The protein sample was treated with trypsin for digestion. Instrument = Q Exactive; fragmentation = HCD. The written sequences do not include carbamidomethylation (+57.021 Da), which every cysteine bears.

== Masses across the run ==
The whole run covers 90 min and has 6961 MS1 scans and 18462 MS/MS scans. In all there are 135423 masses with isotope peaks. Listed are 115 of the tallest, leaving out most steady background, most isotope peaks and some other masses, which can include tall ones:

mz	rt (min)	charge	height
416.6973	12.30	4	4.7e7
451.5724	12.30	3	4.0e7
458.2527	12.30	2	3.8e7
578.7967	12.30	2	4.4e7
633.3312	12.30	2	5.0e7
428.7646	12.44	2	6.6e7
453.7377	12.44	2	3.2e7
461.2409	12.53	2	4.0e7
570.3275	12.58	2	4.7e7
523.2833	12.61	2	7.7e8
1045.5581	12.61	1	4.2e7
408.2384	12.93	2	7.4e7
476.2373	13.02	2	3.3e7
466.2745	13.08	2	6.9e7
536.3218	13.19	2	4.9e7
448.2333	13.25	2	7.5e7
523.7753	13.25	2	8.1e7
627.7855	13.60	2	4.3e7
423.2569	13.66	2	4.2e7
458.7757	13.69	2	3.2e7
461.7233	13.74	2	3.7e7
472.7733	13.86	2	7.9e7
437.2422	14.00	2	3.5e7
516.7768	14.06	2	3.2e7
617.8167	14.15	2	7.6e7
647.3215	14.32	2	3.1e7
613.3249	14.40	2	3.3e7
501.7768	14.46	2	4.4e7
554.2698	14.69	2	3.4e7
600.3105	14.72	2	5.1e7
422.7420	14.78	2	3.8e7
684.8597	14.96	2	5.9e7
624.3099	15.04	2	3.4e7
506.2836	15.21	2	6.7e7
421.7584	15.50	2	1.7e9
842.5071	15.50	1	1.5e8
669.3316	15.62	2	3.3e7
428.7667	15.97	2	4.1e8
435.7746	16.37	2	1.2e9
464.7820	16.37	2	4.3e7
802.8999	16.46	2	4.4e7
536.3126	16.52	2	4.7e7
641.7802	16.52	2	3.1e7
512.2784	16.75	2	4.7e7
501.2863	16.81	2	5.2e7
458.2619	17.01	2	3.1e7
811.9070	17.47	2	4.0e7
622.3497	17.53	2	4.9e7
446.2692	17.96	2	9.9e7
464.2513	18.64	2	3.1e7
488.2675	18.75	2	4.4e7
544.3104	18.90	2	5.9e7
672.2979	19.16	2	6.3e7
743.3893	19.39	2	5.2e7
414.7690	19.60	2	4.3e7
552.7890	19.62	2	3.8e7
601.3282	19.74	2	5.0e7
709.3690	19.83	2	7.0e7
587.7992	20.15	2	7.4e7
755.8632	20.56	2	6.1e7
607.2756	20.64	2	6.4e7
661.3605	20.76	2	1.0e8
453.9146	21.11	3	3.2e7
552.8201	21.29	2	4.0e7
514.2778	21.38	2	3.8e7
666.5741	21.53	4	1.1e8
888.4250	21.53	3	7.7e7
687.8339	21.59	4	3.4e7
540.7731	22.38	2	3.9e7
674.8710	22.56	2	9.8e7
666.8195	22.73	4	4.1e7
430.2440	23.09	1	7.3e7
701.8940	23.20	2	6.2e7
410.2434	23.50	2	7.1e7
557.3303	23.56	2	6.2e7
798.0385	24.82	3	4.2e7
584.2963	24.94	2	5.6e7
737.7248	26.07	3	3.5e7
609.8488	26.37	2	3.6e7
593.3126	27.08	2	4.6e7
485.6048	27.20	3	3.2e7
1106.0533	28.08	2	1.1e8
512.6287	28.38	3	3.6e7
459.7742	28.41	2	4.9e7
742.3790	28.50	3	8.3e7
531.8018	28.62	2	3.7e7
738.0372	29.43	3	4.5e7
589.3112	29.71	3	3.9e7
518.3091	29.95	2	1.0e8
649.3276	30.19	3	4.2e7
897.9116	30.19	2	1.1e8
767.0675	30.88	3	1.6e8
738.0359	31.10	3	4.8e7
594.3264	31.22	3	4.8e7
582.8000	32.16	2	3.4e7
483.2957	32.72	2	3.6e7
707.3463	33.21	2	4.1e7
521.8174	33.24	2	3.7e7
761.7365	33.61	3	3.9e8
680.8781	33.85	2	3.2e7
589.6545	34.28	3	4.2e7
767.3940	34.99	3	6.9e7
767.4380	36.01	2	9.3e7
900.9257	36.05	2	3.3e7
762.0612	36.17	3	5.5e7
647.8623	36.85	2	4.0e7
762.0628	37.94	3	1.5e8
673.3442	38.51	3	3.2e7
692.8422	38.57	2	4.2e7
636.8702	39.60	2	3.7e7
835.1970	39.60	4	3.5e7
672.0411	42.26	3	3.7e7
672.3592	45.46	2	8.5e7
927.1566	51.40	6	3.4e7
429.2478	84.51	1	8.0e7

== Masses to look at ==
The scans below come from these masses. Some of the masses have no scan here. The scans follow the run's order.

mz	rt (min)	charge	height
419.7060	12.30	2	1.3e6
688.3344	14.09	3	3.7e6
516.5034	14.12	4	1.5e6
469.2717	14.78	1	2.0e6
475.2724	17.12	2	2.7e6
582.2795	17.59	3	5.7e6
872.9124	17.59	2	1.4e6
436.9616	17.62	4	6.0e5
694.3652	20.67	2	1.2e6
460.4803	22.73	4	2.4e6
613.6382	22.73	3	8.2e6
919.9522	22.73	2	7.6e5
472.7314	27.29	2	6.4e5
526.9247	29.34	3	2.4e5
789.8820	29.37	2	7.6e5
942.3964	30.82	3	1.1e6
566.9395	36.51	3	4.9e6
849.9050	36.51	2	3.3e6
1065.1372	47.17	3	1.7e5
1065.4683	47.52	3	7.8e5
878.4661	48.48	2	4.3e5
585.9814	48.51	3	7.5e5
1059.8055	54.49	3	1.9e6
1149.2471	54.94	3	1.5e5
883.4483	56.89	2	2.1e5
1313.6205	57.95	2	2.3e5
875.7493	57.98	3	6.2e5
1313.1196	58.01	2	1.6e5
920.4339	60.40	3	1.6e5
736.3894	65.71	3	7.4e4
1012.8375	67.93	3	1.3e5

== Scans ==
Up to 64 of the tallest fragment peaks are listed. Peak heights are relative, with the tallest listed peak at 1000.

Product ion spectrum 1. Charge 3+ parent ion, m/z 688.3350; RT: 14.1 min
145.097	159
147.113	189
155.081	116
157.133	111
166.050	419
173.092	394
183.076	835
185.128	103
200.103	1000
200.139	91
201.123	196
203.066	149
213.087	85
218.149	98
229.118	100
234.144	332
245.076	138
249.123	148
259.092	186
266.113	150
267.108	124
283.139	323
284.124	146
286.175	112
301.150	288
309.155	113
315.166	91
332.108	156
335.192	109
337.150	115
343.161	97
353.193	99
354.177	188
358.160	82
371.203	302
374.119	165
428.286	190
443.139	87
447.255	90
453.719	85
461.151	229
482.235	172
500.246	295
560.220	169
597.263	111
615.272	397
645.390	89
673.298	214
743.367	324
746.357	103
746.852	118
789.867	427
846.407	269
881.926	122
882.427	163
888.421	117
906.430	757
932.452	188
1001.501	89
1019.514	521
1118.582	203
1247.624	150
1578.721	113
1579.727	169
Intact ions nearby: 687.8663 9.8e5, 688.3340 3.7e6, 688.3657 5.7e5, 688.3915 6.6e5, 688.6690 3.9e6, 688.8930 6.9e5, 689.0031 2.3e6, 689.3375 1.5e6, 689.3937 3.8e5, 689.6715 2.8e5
Candidate: AQTALSDEEVIYKDEHSK
ID confidence: 99%
Other possibilities: n/a
Annotated peaks:
internal TA-CO	145.097
y1	147.113
internal TA-H2O	155.081
internal AL-CO	157.133
internal TA	173.092
b2-NH3	183.076
internal AL	185.128
b2	200.103
internal LS	201.123
internal SD	203.066
internal EV	229.118
y2	234.144
internal DE	245.076
internal EE	259.092
internal EH	267.108
b3-H2O	283.139
b3-NH3	284.124
internal TAL	286.175
b3	301.150
internal SDE	332.108
y3-H2O	353.193
b4-H2O	354.177
internal EEV	358.160
y3	371.203
internal DEE	374.119
y7(2+)	453.719
internal SDEE	461.151
y4-H2O	482.235
y4	500.246
y5-H2O	597.263
y5	615.272
y6	743.367
y12(2+)	746.357
y12(2+) M+1	746.852
y13(2+)	789.867
y14(2+)	846.407
y15(2+)	881.926
y15(2+) M+1	882.427
y7-H2O	888.421
y7	906.430
y16(2+)	932.452
y8-H2O	1001.501
y8	1019.514
y9	1118.582
y10	1247.624
y13	1578.721
y13 M+1	1579.727

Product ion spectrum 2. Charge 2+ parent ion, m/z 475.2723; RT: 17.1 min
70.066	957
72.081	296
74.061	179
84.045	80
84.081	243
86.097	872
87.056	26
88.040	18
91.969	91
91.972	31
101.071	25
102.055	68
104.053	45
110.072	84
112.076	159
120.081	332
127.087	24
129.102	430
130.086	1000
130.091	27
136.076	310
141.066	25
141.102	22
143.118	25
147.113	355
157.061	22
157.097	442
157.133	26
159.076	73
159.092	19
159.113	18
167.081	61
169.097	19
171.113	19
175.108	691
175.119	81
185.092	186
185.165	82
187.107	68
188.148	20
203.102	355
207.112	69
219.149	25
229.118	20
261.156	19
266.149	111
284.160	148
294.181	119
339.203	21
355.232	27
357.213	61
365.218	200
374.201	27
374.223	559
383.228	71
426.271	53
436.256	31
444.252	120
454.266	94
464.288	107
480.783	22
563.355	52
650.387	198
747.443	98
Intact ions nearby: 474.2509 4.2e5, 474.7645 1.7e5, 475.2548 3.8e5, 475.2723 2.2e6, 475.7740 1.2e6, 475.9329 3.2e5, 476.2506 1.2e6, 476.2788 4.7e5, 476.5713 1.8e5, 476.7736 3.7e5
Candidate: TTPSVVAFK
ID confidence: 99%
Other possibilities: n/a
Annotated peaks:
immonium P	70.066
immonium V	72.081
a1	74.061
immonium K-NH3	84.081
immonium F	120.081
y1-H2O	129.102
y1-NH3	130.086
internal VA-CO	143.118
y1	147.113
internal SV-CO	159.113
internal SV-H2O	169.097
internal VA	171.113
a2	175.108
b2-H2O	185.092
internal SV	187.107
b2	203.102
internal PSV-H2O	266.149
internal PSV	284.160
y2	294.181
internal SVVA	357.213
y3	365.218
y7(2+)	374.223
internal PSVV	383.228
internal PSVVA	454.266
y4	464.288
y5	563.355
y6	650.387
y7	747.443

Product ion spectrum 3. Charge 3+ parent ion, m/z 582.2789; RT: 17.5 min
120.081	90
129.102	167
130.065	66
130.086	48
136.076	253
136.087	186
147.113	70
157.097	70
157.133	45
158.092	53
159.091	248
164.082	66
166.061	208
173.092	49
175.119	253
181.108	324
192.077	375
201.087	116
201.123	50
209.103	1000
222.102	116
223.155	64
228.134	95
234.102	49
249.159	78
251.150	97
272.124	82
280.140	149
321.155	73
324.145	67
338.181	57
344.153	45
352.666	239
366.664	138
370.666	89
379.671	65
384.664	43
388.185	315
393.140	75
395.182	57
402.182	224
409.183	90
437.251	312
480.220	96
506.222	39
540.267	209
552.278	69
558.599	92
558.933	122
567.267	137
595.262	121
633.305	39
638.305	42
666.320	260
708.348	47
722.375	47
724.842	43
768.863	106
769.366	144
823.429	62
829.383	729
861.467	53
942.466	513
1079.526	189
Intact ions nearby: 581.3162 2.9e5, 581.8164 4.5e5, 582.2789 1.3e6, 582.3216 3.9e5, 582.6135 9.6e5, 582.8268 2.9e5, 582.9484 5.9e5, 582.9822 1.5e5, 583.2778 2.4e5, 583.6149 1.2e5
Candidate: AHAEAWHLYNDVYR
ID confidence: 99%
Other possibilities: n/a
Annotated peaks:
immonium Y	136.076
y1-NH3	158.092
immonium W	159.091
internal AE-CO	173.092
y1	175.119
a2	181.108
internal AE	201.087
b2	209.103
internal HL-CO	223.155
internal HL	251.150
internal AEA	272.124
b3	280.140
y2-NH3	321.155
internal WH	324.145
y2	338.181
internal YND	393.140
internal AWH	395.182
b7(2+)	402.182
b4	409.183
y3	437.251
b5	480.220
internal LYND	506.222
y4	552.278
y13(3+)	558.599
y13(3+) M+1	558.933
y9(2+)	633.305
y5	666.320
y12(2+)	768.863
y12(2+) M+1	769.366
y6	829.383
y7	942.466

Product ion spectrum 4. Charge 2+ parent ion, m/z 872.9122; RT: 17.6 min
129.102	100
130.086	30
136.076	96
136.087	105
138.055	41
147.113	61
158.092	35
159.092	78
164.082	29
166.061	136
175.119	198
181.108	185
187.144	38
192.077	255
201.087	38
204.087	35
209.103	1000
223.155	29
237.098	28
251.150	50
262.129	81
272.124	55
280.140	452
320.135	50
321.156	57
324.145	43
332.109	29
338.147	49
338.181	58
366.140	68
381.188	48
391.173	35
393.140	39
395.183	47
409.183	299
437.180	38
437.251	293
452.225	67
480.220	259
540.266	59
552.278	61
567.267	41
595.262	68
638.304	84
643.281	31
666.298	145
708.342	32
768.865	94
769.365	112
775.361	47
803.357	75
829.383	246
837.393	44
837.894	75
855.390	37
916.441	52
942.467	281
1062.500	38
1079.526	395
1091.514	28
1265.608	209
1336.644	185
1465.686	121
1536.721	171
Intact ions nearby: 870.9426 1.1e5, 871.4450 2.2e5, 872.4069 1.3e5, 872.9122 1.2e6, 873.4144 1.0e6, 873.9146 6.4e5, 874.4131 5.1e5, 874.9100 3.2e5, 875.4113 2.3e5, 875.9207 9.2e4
Same neutral mass as scan 3, in a different charge state and at about the same time. Recurring here: scan 3's b5, y1, y2, y3, y4, y6, y7 and y12(2+).
Candidate: AHAEAWHLYNDVYR
ID confidence: 99%
Other possibilities: n/a
Annotated peaks:
immonium Y	136.076
y1-NH3	158.092
immonium W	159.092
y1	175.119
a2	181.108
internal AE	201.087
b2	209.103
internal HL-CO	223.155
internal HL	251.150
b3-H2O	262.129
internal AEA	272.124
b3	280.140
internal HAE-H2O	320.135
y2-NH3	321.156
internal WH	324.145
internal HAE	338.147
y2	338.181
a4	381.188
b4-H2O	391.173
internal YND	393.140
internal AWH	395.183
b4	409.183
y3	437.251
a5	452.225
b5	480.220
y4	552.278
a6	638.304
b6	666.298
y12(2+)	768.865
y12(2+) M+1	769.365
a7	775.361
b7	803.357
y6	829.383
y13(2+)	837.393
y13(2+) M+1	837.894
b8	916.441
y7	942.467
y8-NH3	1062.500
y9	1265.608
y10	1336.644
y11	1465.686
y12	1536.721

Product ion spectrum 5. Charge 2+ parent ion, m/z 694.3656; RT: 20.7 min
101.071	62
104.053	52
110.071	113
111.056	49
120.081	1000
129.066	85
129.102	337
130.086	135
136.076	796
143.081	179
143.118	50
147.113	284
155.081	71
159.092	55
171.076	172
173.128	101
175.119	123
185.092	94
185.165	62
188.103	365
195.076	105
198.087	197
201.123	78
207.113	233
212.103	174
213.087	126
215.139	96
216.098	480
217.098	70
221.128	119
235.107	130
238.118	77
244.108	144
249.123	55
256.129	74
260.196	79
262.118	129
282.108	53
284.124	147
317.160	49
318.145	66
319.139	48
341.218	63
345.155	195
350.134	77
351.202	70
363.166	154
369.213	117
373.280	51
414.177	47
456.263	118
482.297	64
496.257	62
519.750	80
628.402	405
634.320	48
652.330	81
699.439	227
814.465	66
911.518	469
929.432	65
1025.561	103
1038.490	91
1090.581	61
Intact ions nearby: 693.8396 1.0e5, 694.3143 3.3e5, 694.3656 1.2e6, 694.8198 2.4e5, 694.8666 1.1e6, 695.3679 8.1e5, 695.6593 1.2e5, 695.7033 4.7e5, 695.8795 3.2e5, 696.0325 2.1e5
Candidate: NTFNPDAPGTIIK
ID confidence: 99%
Other possibilities: n/a
Annotated peaks:
immonium F	120.081
y1-H2O	129.102
y1-NH3	130.086
y1	147.113
internal PG	155.081
internal PD-CO	185.092
a2	188.103
b2-H2O	198.087
internal NP	212.103
internal PD	213.087
internal TI	215.139
b2	216.098
internal TF-CO	221.128
internal PGT-H2O	238.118
internal TF	249.123
internal PGT	256.129
y2	260.196
internal FN	262.118
internal PDA	284.124
y7-H2O(2+)	341.218
b3-H2O	345.155
b3	363.166
internal PGTI	369.213
y3	373.280
y9(2+)	456.263
internal PGTII	482.297
y6	628.402
y7	699.439
y8	814.465
y9	911.518
y10	1025.561

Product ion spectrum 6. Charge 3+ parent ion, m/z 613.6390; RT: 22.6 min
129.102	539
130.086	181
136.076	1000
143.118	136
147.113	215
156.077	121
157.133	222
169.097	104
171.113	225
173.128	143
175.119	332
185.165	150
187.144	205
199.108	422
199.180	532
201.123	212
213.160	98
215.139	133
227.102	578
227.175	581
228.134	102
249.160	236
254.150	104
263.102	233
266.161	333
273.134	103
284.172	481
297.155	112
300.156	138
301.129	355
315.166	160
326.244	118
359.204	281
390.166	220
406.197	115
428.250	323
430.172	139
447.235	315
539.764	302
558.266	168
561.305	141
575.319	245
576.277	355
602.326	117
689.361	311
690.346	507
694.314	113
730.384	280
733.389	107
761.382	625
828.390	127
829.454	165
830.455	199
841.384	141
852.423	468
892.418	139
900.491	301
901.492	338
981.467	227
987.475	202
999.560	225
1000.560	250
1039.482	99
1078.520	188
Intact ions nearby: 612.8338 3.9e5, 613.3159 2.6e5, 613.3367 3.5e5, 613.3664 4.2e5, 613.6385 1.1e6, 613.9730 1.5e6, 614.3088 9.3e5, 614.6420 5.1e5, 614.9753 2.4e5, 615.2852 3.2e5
Candidate: KADIFDAPEYIEYHK
ID confidence: 99%
Other possibilities: n/a
Annotated peaks:
y1-H2O	129.102
y1-NH3	130.086
immonium Y	136.076
y1	147.113
y2-H2O	266.161
y2	284.172
b3-H2O	297.155
internal ADI	300.156
b3	315.166
internal PEY	390.166
internal EYI	406.197
b4	428.250
internal EYH	430.172
y3	447.235
y8(2+)	539.764
y4-H2O	558.266
b5	575.319
y4	576.277
y5	689.361
b6	690.346
a7	733.389
b7	761.382
y6	852.423
y7	981.467
b9	987.475
y8	1078.520

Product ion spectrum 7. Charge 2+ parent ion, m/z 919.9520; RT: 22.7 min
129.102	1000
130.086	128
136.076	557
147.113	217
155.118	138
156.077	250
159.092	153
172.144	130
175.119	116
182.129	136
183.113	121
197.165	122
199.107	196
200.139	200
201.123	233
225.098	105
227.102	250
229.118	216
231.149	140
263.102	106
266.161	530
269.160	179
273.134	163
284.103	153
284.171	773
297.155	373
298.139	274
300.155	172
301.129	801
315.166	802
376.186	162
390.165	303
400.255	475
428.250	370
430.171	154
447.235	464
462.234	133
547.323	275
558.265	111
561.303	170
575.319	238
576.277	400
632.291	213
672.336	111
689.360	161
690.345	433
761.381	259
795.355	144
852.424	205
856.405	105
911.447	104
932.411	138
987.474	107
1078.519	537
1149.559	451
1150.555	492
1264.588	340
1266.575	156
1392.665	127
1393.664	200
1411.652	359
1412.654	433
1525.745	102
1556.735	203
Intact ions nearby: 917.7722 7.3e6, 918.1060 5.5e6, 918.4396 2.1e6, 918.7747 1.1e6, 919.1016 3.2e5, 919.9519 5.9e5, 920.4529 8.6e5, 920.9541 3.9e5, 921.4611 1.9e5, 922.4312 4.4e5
The same neutral mass as scan 6, at another charge and at about the same time. The peaks in common include that scan's b9, y1, y2, y3, y4, y5, y6 and y8.
Candidate: KADIFDAPEYIEYHK
ID confidence: 99%
Other possibilities: n/a
Annotated peaks:
y1-H2O	129.102
y1-NH3	130.086
immonium Y	136.076
y1	147.113
a2	172.144
b2-H2O	182.129
b2-NH3	183.113
internal PE-CO	199.107
b2	200.139
internal DI-CO	201.123
internal PE	227.102
internal DI	229.118
internal FD	263.102
y2-H2O	266.161
internal YH-CO	273.134
y2	284.171
b3-H2O	297.155
b3-NH3	298.139
internal ADI	300.155
internal YH	301.129
b3	315.166
internal DIF	376.186
internal PEY	390.165
a4	400.255
b4	428.250
internal EYH	430.171
y3	447.235
a5	547.323
y4-H2O	558.265
b5	575.319
y4	576.277
internal PEYIE	632.291
b6-H2O	672.336
y5	689.360
b6	690.345
b7	761.381
internal PEYIEY	795.355
y6	852.424
b9	987.474
y8	1078.519
y9	1149.559
y9 M+1	1150.555
y10	1264.588
b12	1392.665
b12 M+1	1393.664
y11	1411.652
y11 M+1	1412.654

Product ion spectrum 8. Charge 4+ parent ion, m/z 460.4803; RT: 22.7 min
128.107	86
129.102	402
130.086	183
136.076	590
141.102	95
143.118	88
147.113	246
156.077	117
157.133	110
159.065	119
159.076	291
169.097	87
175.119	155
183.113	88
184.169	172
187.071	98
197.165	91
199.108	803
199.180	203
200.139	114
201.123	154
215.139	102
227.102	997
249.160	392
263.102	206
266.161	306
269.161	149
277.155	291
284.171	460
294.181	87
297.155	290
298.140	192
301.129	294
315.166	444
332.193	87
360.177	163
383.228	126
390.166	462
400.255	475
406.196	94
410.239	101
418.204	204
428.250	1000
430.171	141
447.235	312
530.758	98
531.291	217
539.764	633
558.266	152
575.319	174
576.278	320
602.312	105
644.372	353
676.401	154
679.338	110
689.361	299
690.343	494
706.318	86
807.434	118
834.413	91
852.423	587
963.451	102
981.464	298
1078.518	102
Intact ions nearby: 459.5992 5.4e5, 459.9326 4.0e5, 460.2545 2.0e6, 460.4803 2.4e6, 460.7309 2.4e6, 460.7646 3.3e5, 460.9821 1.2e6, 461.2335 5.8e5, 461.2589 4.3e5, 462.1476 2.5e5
The same neutral mass as scan 7, in a different charge state and at about the same time. Recurring here: that scan's b6, y1, y2, y3, y4, y5, y6 and y8.
Candidate: KADIFDAPEYIEYHK
ID confidence: 99%
Other possibilities: n/a
Annotated peaks:
y1-H2O	129.102
y1-NH3	130.086
immonium Y	136.076
internal AP-CO	141.102
y1	147.113
internal AD-CO	159.076
internal AP	169.097
b2-NH3	183.113
internal AD	187.071
internal PE-CO	199.108
b2	200.139
internal PE	227.102
internal YI-CO	249.160
internal FD	263.102
y2-H2O	266.161
internal YI	277.155
y2	284.171
b3-H2O	297.155
b3-NH3	298.140
internal YH	301.129
b3	315.166
y8(3+)	360.177
internal PEY	390.166
a4	400.255
internal EYI	406.196
b4-H2O	410.239
y6-NH3(2+)	418.204
b4	428.250
internal EYH	430.171
y3	447.235
y8-H2O(2+)	530.758
y8(2+)	539.764
y4-H2O	558.266
b5	575.319
y4	576.278
y5	689.361
b6	690.343
y6-H2O	834.413
y6	852.423
y7-H2O	963.451
y7	981.464
y8	1078.518

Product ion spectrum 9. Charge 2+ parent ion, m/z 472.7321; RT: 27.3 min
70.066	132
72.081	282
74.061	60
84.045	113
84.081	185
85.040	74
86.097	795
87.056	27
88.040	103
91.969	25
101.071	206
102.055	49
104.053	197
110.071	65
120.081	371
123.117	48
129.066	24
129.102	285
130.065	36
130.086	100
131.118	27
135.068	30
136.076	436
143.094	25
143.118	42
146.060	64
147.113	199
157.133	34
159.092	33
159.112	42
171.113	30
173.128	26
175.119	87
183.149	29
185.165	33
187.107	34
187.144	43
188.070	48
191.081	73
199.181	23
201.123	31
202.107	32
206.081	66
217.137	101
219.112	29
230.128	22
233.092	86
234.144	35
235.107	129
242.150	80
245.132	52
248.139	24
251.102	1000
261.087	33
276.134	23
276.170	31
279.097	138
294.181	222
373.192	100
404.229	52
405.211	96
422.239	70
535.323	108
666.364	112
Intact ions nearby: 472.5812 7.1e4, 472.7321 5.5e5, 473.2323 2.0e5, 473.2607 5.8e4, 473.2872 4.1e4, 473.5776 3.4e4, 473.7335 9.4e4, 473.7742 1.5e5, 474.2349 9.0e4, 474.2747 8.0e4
Candidate: DYMLQFK
ID confidence: 95%
Other possibilities: n/a
Annotated peaks:
immonium Q-NH3	84.045
immonium K-NH3	84.081
immonium L/I	86.097
a1	88.040
immonium Q	101.071
immonium M	104.053
immonium F	120.081
y1-H2O	129.102
y1-NH3	130.086
immonium Y	136.076
y1	147.113
internal ML-CO	217.137
internal LQ	242.150
internal ML	245.132
internal QF-CO	248.139
a2	251.102
b2-H2O	261.087
internal QF	276.134
y2-H2O	276.170
b2	279.097
y2	294.181
internal MLQ	373.192
y3-H2O	404.229
y3-NH3	405.211
y3	422.239
y4	535.323
y5	666.364

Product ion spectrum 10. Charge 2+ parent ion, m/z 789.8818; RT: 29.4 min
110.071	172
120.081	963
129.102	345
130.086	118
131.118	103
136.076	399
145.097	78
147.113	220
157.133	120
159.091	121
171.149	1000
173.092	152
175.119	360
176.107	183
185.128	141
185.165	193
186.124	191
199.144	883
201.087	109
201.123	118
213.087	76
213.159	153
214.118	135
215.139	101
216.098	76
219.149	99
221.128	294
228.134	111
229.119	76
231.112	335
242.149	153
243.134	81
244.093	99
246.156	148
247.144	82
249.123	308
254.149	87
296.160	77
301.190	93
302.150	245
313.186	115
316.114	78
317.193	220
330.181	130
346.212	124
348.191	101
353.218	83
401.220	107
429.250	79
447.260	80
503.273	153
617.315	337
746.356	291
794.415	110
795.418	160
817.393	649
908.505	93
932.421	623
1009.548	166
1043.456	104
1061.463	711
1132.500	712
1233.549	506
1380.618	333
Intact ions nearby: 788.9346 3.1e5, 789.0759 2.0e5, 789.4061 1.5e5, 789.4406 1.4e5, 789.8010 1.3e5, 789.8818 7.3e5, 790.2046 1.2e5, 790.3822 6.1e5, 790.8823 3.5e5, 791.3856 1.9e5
Candidate: VVFTAEDAEAWNAR
ID confidence: 99%
Other possibilities: n/a
Annotated peaks:
immonium F	120.081
internal TA-CO	145.097
immonium W	159.091
a2	171.149
internal TA	173.092
y1	175.119
b2	199.144
internal AE	201.087
internal VF-CO	219.149
internal FT-CO	221.128
internal FT-H2O	231.112
y2	246.156
internal VF	247.144
internal FT	249.123
internal AED	316.114
internal VFT-H2O	330.181
b3	346.212
internal VFT	348.191
b4-H2O	429.250
b4	447.260
y5	617.315
y6	746.356
y7	817.393
y8	932.421
y9-H2O	1043.456
y9	1061.463
y10	1132.500
y11	1233.549
y12	1380.618

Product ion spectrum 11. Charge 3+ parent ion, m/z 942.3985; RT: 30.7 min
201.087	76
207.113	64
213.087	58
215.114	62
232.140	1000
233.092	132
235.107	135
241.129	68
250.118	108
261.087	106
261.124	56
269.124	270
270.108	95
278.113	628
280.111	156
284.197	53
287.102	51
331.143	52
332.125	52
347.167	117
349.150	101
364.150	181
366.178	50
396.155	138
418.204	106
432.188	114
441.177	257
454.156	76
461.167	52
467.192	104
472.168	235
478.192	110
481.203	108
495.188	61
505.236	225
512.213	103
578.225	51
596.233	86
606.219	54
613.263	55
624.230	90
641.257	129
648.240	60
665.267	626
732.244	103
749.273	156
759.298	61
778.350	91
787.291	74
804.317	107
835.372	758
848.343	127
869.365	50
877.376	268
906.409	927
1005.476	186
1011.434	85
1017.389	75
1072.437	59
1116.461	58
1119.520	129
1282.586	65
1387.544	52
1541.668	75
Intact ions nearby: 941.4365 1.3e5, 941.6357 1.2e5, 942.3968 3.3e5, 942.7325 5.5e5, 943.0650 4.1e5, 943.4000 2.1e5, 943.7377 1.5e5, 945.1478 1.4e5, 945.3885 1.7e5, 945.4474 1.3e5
Candidate: YNYAEYPGNPN[Deamidated]GSDYNVAGICSADGR
ID confidence: 90%
Other possibilities: n/a
Annotated peaks:
internal AE	201.087
internal YA-CO	207.113
internal PN[Deamidated]	213.087
y2-NH3	215.114
y2	232.140
internal YA	235.107
a2	250.118
b2-NH3	261.087
internal YP	261.124
internal PGN	269.124
internal PN[Deamidated]G	270.108
b2	278.113
internal GIC	331.143
y3	347.167
internal NYA	349.150
internal YAE	364.150
internal PGNP	366.178
y4	418.204
internal YPGN	432.188
b3	441.177
internal PN[Deamidated]GSD	472.168
internal NYAE	478.192
internal PGNPN[Deamidated]	481.203
b4-NH3	495.188
y5	505.236
b4	512.213
a5	613.263
b5-NH3	624.230
b5	641.257
y6-NH3	648.240
y6	665.267
y7	778.350
b6-NH3	787.291
b6	804.317
y8	835.372
y17(2+)	877.376
y9	906.409
y10	1005.476
y20(2+)	1011.434
b9	1072.437
y11	1119.520
y12	1282.586
y15	1541.668

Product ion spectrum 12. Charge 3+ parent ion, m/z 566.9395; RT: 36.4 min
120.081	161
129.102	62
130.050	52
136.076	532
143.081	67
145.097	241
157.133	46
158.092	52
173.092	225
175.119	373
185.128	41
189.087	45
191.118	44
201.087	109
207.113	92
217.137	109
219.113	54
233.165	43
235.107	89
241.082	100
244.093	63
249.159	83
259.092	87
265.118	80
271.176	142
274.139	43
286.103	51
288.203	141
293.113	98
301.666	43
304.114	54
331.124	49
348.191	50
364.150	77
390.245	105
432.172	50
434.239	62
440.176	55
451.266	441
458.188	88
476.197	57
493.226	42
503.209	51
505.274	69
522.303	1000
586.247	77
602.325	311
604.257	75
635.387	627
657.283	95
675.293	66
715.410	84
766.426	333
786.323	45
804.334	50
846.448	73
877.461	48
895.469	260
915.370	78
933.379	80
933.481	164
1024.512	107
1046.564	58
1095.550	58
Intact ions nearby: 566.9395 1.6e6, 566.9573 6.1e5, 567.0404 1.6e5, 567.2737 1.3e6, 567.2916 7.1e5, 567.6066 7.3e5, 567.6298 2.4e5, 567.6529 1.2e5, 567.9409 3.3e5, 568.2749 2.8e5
Candidate: TATSDQAEEMLAYIR
ID confidence: 99%
Other possibilities: n/a
Annotated peaks:
immonium Y	136.076
a2	145.097
internal LA-CO	157.133
y1-NH3	158.092
b2	173.092
y1	175.119
internal LA	185.128
internal TS	189.087
internal AE	201.087
internal AY-CO	207.113
internal AY	235.107
internal EE-H2O	241.082
internal DQ	244.093
internal EE	259.092
y2-NH3	271.176
b3	274.139
internal TSD-H2O	286.103
y2	288.203
internal TSD	304.114
internal SDQ	331.124
internal LAY	348.191
internal TSDQ	432.172
y3-NH3	434.239
y3	451.266
b5-H2O	458.188
b5	476.197
y4-NH3	505.274
y4	522.303
b6-H2O	586.247
b6	604.257
y5	635.387
b7-H2O	657.283
b7	675.293
y6	766.426
b8-H2O	786.323
b8	804.334
y7-H2O	877.461
y7	895.469
b9-H2O	915.370
b9	933.379
y8	1024.512
y9	1095.550

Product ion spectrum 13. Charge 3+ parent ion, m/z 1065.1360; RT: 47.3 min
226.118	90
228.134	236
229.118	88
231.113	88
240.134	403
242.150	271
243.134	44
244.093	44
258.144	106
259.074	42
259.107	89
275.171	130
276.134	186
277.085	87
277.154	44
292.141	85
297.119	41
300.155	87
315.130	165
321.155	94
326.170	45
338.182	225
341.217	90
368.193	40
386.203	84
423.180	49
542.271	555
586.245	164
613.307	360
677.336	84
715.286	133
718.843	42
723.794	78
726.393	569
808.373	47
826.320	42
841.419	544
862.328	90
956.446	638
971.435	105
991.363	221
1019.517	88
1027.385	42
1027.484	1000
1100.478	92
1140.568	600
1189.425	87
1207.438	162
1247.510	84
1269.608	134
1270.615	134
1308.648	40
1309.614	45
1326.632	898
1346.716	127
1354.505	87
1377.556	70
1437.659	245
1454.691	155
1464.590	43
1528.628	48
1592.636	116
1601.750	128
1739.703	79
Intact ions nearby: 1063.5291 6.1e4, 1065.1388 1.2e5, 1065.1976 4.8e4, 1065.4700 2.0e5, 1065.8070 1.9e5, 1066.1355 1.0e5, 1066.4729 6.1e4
Candidate: GSLQPGHMYEM[Oxidation]ESEFQGELADDLAGFYR
ID confidence: 99%
Other possibilities: n/a
Annotated peaks:
internal QP	226.118
internal DL	229.118
b3-H2O	240.134
internal LQ	242.150
internal EL	243.134
b3	258.144
internal EM[Oxidation]-H2O	259.074
internal FQ	276.134
internal EM[Oxidation]	277.085
internal PGH	292.141
internal QGE-H2O	297.119
internal GEL	300.155
internal QGE	315.130
y2-NH3	321.155
y2	338.182
b4-H2O	368.193
b4	386.203
internal PGHM	423.180
y4	542.271
internal PGHMY	586.245
y5	613.307
b7	677.336
internal PGHMYE	715.286
y13-H2O(2+)	718.843
y6	726.393
b8	808.373
y7	841.419
y8	956.446
b9	971.435
y9	1027.484
b10	1100.478
y10	1140.568
b11	1247.510
y11	1269.608
y11 M+1	1270.615
y12-NH3	1309.614
y12	1326.632
y13-NH3	1437.659
y13	1454.691
b14-CH4SO	1528.628
b14	1592.636
y14	1601.750
b15	1739.703

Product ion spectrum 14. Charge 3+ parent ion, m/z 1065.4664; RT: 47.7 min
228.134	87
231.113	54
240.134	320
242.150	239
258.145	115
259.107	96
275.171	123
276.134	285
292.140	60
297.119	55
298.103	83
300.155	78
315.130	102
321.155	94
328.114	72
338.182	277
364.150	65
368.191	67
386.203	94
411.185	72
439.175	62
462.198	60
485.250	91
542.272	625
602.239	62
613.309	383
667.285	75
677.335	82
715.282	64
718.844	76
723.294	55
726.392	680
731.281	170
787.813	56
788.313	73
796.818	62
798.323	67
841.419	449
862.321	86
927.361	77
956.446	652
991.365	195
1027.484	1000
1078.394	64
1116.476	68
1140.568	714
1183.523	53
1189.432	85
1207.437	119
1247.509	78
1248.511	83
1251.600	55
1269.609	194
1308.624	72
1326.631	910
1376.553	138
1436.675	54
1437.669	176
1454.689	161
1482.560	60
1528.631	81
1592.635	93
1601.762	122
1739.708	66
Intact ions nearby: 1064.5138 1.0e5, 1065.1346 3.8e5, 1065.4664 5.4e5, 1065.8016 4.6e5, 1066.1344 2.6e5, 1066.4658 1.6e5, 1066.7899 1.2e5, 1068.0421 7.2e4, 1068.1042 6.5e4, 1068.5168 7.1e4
Candidate: GSLQPGHM[Oxidation]YEMESEFQGELADDLAGFYR as its M+1 isotope
ID confidence: 95%
Other possibilities: n/a
Annotated peaks:
b3-H2O	240.134
internal LQ	242.150
b3	258.145
internal FQ	276.134
internal PGH	292.140
internal QGE-H2O	297.119
internal GEL	300.155
internal QGE	315.130
y2-NH3	321.155
y2	338.182
internal SEF	364.150
b4-H2O	368.191
b4	386.203
internal PGHM[Oxidation]	439.175
internal EFQG	462.198
y3	485.250
y4	542.272
internal PGHM[Oxidation]Y	602.239
y5	613.309
b7	677.335
y13-H2O(2+)	718.844
b13-H2O(2+)	723.294
y6	726.392
internal PGHM[Oxidation]YE	731.281
b14-H2O(2+)	787.813
b14-NH3(2+)	788.313
b14(2+)	796.818
y7	841.419
y8	956.446
y9	1027.484
b10	1116.476
y10	1140.568
b11-CH4SO	1183.523
b11	1247.509
b11 M+1	1248.511
y11-H2O	1251.600
y11	1269.609
y12-H2O	1308.624
y12	1326.631
b12	1376.553
y13-H2O	1436.675
y13-NH3	1437.669
y13	1454.689
b14-CH4SO	1528.631
b14	1592.635
y14	1601.762
b15	1739.708

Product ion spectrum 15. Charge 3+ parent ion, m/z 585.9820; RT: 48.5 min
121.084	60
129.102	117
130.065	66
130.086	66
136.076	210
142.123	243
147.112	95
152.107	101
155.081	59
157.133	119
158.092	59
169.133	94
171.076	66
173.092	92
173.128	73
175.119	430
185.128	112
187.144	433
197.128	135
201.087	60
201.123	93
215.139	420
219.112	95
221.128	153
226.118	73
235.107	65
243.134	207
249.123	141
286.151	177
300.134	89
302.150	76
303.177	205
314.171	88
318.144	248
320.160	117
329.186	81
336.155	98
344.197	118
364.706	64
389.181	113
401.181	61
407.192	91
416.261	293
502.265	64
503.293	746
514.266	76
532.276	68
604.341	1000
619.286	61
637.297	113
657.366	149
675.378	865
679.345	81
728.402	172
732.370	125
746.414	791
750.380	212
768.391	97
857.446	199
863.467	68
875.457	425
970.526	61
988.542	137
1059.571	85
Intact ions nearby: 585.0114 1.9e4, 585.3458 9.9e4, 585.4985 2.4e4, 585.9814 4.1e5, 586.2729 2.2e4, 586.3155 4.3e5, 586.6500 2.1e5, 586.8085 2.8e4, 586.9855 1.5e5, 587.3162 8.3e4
Candidate: LTFSTFALEAATSLQR
ID confidence: 99%
Other possibilities: n/a
Annotated peaks:
internal AT-H2O	155.081
internal AL-CO	157.133
y1-NH3	158.092
internal AT	173.092
internal SL-CO	173.128
y1	175.119
internal AL	185.128
a2	187.144
b2-H2O	197.128
internal EA	201.087
internal SL	201.123
b2	215.139
internal FA	219.112
internal TF-CO	221.128
internal FS	235.107
internal LE	243.134
internal TF	249.123
y2-NH3	286.151
internal TFA-H2O	302.150
y2	303.177
internal ALE	314.171
internal TFS-H2O	318.144
internal TFA	320.160
y6-H2O(2+)	329.186
internal TFS	336.155
b3-H2O	344.197
y7-H2O(2+)	364.706
internal STFA	407.192
y3	416.261
y4	503.293
b5-H2O	532.276
y5	604.341
y6-H2O	657.366
y6	675.378
b6-H2O	679.345
y7-H2O	728.402
y7	746.414
b7-H2O	750.380
b7	768.391
y8-H2O	857.446
b8-H2O	863.467
y8	875.457
y9-H2O	970.526
y9	988.542
y10	1059.571

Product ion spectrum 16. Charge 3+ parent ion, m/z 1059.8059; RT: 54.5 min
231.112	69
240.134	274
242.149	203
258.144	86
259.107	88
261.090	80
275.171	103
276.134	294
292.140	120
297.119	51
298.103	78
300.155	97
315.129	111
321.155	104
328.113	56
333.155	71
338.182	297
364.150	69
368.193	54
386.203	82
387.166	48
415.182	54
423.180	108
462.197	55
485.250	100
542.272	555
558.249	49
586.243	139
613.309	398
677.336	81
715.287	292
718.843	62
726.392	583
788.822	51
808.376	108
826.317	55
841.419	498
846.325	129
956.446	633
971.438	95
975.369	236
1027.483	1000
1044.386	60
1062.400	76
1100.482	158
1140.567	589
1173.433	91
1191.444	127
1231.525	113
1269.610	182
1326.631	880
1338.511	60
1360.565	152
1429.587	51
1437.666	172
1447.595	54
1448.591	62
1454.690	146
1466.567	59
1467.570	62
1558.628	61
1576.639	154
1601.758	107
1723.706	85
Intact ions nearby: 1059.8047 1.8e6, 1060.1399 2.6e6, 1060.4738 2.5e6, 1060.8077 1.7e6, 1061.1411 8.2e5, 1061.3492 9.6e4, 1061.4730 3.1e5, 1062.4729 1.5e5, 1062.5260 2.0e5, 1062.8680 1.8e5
Relative to scan 13, the neutral mass is about 15.99 Da lighter. The peaks in common include that scan's y7, y8, y9, y10, y11, y12, y13 and y14. Shifted by that mass: that scan's b11 to 1231.525, b14 to 1576.639, b15 to 1723.706.
Candidate: GSLQPGHMYEMESEFQGELADDLAGFYR
ID confidence: 99%
Other possibilities: n/a
Annotated peaks:
b3-H2O	240.134
internal LQ	242.149
b3	258.144
internal EM	261.090
internal FQ	276.134
internal PGH	292.140
internal QGE-H2O	297.119
internal GEL	300.155
internal QGE	315.129
y2-NH3	321.155
internal FQG	333.155
y2	338.182
internal SEF	364.150
b4-H2O	368.193
b4	386.203
internal LADD	415.182
internal PGHM	423.180
internal EFQG	462.197
y3	485.250
y4	542.272
internal PGHMY	586.243
y5	613.309
b7	677.336
internal PGHMYE	715.287
y13-H2O(2+)	718.843
y6	726.392
b14(2+)	788.822
b8	808.376
y7	841.419
y8	956.446
b9	971.438
y9	1027.483
b10	1100.482
y10	1140.567
b11	1231.525
y11	1269.610
y12	1326.631
b12	1360.565
b13-H2O	1429.587
y13-NH3	1437.666
b13	1447.595
b13 M+1	1448.591
y13	1454.690
b14-H2O	1558.628
b14	1576.639
y14	1601.758
b15	1723.706

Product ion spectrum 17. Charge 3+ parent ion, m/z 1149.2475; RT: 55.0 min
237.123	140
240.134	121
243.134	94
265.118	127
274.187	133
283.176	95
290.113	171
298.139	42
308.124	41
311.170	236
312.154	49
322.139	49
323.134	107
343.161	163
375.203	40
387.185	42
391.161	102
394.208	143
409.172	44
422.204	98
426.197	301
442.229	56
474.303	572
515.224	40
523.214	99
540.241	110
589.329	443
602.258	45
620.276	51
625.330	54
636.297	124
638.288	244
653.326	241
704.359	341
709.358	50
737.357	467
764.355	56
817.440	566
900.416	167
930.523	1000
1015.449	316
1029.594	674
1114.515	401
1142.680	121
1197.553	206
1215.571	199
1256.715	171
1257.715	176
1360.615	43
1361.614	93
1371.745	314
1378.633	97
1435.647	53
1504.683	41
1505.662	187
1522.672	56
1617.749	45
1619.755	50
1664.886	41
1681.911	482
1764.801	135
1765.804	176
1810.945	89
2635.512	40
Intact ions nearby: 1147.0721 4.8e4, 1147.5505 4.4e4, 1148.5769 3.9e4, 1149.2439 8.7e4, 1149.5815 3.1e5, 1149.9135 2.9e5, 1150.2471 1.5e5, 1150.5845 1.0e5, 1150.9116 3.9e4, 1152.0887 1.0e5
Candidate: NDLASHVYDVTYGSIEPNVDNLVIIDDSIVR
ID confidence: 99%
Other possibilities: n/a
Annotated peaks:
internal TY-CO	237.123
internal IE	243.134
internal TY	265.118
y2	274.187
internal YGS-H2O	290.113
internal YGS	308.124
internal PNV	311.170
internal TYG	322.139
b3	343.161
internal DLAS	387.185
internal TYGS	409.172
internal PNVD	426.197
internal VDNL	442.229
y4	474.303
internal HVYD	515.224
internal PNVDN	540.241
y5	589.329
b6-H2O	620.276
b6	638.288
internal PNVDNL	653.326
y6	704.359
a7	709.358
b7	737.357
y7	817.440
b8	900.416
y8	930.523
b9	1015.449
y9	1029.594
b10	1114.515
y10	1142.680
b11-H2O	1197.553
b11	1215.571
y11	1256.715
y11 M+1	1257.715
b12-H2O	1360.615
y12	1371.745
b12	1378.633
b13	1435.647
b14-NH3	1505.662
b14	1522.672
b15-H2O	1617.749
y15-NH3	1664.886
y15	1681.911
b16	1764.801
b16 M+1	1765.804
y16	1810.945

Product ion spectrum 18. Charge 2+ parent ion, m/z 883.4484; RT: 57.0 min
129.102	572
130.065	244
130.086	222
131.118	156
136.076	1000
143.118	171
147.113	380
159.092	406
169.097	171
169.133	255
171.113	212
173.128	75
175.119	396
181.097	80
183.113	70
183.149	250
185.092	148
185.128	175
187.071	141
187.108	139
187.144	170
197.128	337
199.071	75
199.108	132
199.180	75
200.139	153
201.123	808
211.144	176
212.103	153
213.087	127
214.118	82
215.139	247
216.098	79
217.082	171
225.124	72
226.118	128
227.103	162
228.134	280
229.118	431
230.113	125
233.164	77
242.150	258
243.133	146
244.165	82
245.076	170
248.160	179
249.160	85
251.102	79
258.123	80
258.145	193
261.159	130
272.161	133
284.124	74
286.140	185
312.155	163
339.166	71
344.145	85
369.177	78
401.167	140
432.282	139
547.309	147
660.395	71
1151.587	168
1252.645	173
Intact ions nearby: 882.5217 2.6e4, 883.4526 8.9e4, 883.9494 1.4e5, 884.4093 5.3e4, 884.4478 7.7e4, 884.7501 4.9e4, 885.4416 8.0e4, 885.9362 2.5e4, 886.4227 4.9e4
Candidate: DLNGLTSEEFLDALTK
ID confidence: 80%
Other possibilities: another sequence or form - 20%
Annotated peaks:
y1-H2O	129.102
y1-NH3	130.086
y1	147.113
a2	201.123
b2	229.118
y2	248.160
y4	432.282
y5	547.309
y6	660.395

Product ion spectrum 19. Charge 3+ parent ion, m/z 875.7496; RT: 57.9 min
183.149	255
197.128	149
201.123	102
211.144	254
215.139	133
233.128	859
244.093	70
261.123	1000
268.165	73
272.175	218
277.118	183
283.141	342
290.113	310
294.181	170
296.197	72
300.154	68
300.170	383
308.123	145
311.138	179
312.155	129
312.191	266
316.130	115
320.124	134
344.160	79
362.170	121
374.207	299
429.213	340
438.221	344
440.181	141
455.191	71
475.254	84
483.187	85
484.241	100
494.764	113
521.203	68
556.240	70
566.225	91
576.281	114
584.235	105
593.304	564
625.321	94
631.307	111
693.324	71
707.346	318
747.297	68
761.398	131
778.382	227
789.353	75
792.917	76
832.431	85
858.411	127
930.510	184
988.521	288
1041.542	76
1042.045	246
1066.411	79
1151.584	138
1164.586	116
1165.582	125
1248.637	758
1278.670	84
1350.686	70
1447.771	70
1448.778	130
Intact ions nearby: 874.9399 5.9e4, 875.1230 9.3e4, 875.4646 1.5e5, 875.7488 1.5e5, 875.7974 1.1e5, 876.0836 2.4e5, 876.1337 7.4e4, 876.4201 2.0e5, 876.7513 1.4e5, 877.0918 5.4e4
Candidate: GSYFEYFGDPLTPYLPANPSSFR
ID confidence: 99%
Other possibilities: n/a
Annotated peaks:
internal PAN	283.141
b3-H2O	290.113
internal PLT-H2O	294.181
b3	308.123
internal PLT	312.191
internal FGD	320.124
internal TPY-H2O	344.160
internal TPY	362.170
internal PYL	374.207
y8-H2O(2+)	429.213
y8(2+)	438.221
internal YFE	440.181
b4	455.191
internal LTPY	475.254
internal YFGD	483.187
y9(2+)	494.764
a5	556.240
b5-H2O	566.225
y5-NH3	576.281
b5	584.235
y5	593.304
y6	707.346
b6	747.297
y7	778.382
y8-NH3	858.411
y9	988.521
b9	1066.411
y10	1151.584
y11	1248.637

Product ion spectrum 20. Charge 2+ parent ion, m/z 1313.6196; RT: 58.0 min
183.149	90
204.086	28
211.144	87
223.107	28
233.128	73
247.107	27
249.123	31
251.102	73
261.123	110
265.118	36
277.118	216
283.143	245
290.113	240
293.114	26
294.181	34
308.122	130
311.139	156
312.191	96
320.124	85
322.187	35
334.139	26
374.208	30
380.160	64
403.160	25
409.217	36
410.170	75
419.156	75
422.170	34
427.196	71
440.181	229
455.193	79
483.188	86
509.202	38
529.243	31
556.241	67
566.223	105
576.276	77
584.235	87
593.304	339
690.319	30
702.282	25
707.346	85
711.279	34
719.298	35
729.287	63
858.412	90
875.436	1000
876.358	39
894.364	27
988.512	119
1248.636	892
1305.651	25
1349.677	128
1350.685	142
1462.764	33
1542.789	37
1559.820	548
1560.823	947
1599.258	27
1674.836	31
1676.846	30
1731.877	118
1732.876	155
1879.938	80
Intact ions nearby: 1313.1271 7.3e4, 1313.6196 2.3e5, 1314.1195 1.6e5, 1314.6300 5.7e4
Candidate: GSYFEYFGDPLTPYLPANPSSFR as its M+1 isotope
ID confidence: 99%
Other possibilities: n/a
Annotated peaks:
internal PL-CO	183.149
internal PL	211.144
internal SY-CO	223.107
internal PY-CO	233.128
internal FE-CO	249.123
internal SY	251.102
internal PY	261.123
internal EY-CO	265.118
internal FE	277.118
internal YF-CO	283.143
b3-H2O	290.113
internal EY	293.114
internal PLT-H2O	294.181
b3	308.122
internal YF	311.139
internal PLT	312.191
internal FGD	320.124
y2	322.187
internal PYL	374.208
y3	409.217
internal YFE-H2O	422.170
a4	427.196
internal YFE	440.181
b4	455.193
internal YFGD	483.188
a5	556.241
b5-H2O	566.223
y5-NH3	576.276
b5	584.235
y5	593.304
y6-NH3	690.319
y6	707.346
b6-H2O	729.287
y8-NH3	858.412
y8	875.436
b7-H2O	876.358
b7	894.364
y9	988.512
y11	1248.636
y12	1349.677
y12 M+1	1350.685
y13	1462.764
y14-NH3	1542.789
y14	1559.820
y14 M+1	1560.823
y15	1674.836
y16	1731.877
y16 M+1	1732.876

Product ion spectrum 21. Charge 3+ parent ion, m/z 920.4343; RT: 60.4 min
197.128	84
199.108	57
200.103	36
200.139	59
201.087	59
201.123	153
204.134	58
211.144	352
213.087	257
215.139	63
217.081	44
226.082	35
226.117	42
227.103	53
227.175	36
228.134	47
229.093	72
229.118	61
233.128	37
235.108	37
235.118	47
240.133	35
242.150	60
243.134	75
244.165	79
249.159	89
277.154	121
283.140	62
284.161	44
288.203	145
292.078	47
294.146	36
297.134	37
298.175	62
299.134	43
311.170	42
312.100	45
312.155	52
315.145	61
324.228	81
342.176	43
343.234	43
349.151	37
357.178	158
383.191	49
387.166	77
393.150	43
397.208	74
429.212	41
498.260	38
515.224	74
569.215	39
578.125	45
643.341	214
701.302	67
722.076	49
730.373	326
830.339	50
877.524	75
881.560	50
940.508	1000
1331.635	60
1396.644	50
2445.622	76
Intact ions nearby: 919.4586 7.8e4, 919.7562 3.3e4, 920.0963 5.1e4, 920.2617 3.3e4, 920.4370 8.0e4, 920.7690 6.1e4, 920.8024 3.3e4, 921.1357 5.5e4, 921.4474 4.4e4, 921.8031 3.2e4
Candidate: GAWAEWEIENIEMCVPLSPEELR as its M+1 isotope
ID confidence: 80%
Other possibilities: GAWAEWEIEN[Deamidated]IEMCVPLSPEELR - 10%
Either deamidation, or the instrument picked a heavier isotope.
Annotated peaks (top candidate):
y2	288.203
b3-H2O	297.134
internal PLS	298.175
b3	315.145
y6-NH3(2+)	357.178
internal WAE	387.166
internal WEI	429.212
b5	515.224
y5	643.341
b6	701.302
y6	730.373
b7	830.339
y8	940.508

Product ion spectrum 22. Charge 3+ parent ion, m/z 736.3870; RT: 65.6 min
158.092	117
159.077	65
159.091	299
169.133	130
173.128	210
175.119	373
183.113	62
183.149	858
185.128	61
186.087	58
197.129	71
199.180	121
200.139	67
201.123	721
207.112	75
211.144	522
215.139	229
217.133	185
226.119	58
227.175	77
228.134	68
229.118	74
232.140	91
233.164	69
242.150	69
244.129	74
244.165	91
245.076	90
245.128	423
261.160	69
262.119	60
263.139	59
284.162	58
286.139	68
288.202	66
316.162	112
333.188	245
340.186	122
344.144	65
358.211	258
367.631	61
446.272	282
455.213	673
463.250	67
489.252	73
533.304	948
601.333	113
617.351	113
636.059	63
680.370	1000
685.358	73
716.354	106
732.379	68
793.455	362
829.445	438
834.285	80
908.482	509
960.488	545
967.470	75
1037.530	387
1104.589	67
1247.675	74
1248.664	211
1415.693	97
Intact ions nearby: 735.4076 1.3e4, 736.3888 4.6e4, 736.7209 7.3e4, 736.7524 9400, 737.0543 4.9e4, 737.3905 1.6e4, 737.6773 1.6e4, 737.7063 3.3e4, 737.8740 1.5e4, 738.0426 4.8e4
Candidate: no peptide assigned

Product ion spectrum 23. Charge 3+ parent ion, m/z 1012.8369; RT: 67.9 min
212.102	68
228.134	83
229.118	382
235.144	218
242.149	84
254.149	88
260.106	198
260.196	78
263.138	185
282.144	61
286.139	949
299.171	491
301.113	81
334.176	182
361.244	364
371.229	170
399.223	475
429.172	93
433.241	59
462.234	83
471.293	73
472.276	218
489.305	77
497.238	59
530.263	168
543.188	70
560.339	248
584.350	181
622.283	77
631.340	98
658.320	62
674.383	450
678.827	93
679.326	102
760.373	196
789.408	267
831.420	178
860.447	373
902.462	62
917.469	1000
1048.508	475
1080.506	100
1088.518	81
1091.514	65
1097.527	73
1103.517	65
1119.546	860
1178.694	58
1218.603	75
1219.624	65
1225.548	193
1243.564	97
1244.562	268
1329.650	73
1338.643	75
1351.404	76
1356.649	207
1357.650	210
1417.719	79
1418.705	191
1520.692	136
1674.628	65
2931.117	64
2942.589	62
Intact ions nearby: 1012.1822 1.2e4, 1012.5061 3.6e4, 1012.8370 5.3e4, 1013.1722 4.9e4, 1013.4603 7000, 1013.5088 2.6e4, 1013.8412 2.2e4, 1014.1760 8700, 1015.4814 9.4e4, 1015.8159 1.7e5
Candidate: DLGLMQTTYGYIYVAQVAMGADNAQTLK as its M+1 isotope
ID confidence: 95%
Other possibilities: n/a
Annotated peaks:
internal QV	228.134
b2	229.118
internal YV-CO	235.144
internal MQ	260.106
y2	260.196
internal YV	263.138
b3	286.139
internal VAQ	299.171
internal ADN	301.113
internal GYI	334.176
y3	361.244
a4	371.229
b4	399.223
internal DNAQ	429.172
internal YVAQ	462.234
y4-H2O	471.293
y4-NH3	472.276
y4	489.305
internal YGYI	497.238
b5	530.263
y5	560.339
b6	658.320
y6	674.383
y7	789.408
y16-H2O(2+)	831.420
y8	860.447
y9	917.469
y10	1048.508
b10	1080.506
y11	1119.546
y12	1218.603
b11-H2O	1225.548
b11	1243.564
b11 M+1	1244.562
y13-NH3	1329.650
b12-H2O	1338.643
b12	1356.649
b12 M+1	1357.650
y14	1417.719

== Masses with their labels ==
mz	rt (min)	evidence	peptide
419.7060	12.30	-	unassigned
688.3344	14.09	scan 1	AQTALSDEEVIYKDEHSK
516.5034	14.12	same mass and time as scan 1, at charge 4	AQTALSDEEVIYKDEHSK
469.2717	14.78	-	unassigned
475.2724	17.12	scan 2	TTPSVVAFK
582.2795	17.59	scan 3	AHAEAWHLYNDVYR
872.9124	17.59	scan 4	AHAEAWHLYNDVYR
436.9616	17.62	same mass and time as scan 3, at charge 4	AHAEAWHLYNDVYR
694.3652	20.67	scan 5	NTFNPDAPGTIIK
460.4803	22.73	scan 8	KADIFDAPEYIEYHK
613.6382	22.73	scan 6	KADIFDAPEYIEYHK
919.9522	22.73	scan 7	KADIFDAPEYIEYHK
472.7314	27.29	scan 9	DYMLQFK
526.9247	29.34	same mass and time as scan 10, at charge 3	VVFTAEDAEAWNAR
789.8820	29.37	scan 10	VVFTAEDAEAWNAR
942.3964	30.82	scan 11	YNYAEYPGNPN[Deamidated]GSDYNVAGICSADGR
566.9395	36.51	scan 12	TATSDQAEEMLAYIR
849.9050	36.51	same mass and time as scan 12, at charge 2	TATSDQAEEMLAYIR
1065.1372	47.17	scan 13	GSLQPGHMYEM[Oxidation]ESEFQGELADDLAGFYR
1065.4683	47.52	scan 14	GSLQPGHM[Oxidation]YEMESEFQGELADDLAGFYR as its M+1 isotope
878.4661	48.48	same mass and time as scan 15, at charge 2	LTFSTFALEAATSLQR
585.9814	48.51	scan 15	LTFSTFALEAATSLQR
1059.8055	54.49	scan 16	GSLQPGHMYEMESEFQGELADDLAGFYR
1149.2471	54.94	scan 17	NDLASHVYDVTYGSIEPNVDNLVIIDDSIVR
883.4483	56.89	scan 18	DLNGLTSEEFLDALTK (uncertain)
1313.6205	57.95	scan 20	GSYFEYFGDPLTPYLPANPSSFR as its M+1 isotope
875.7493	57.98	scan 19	GSYFEYFGDPLTPYLPANPSSFR
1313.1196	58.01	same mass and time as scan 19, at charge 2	GSYFEYFGDPLTPYLPANPSSFR
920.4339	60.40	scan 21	GAWAEWEIENIEMCVPLSPEELR as its M+1 isotope (uncertain)
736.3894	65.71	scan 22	unassigned
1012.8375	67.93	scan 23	DLGLMQTTYGYIYVAQVAMGADNAQTLK as its M+1 isotope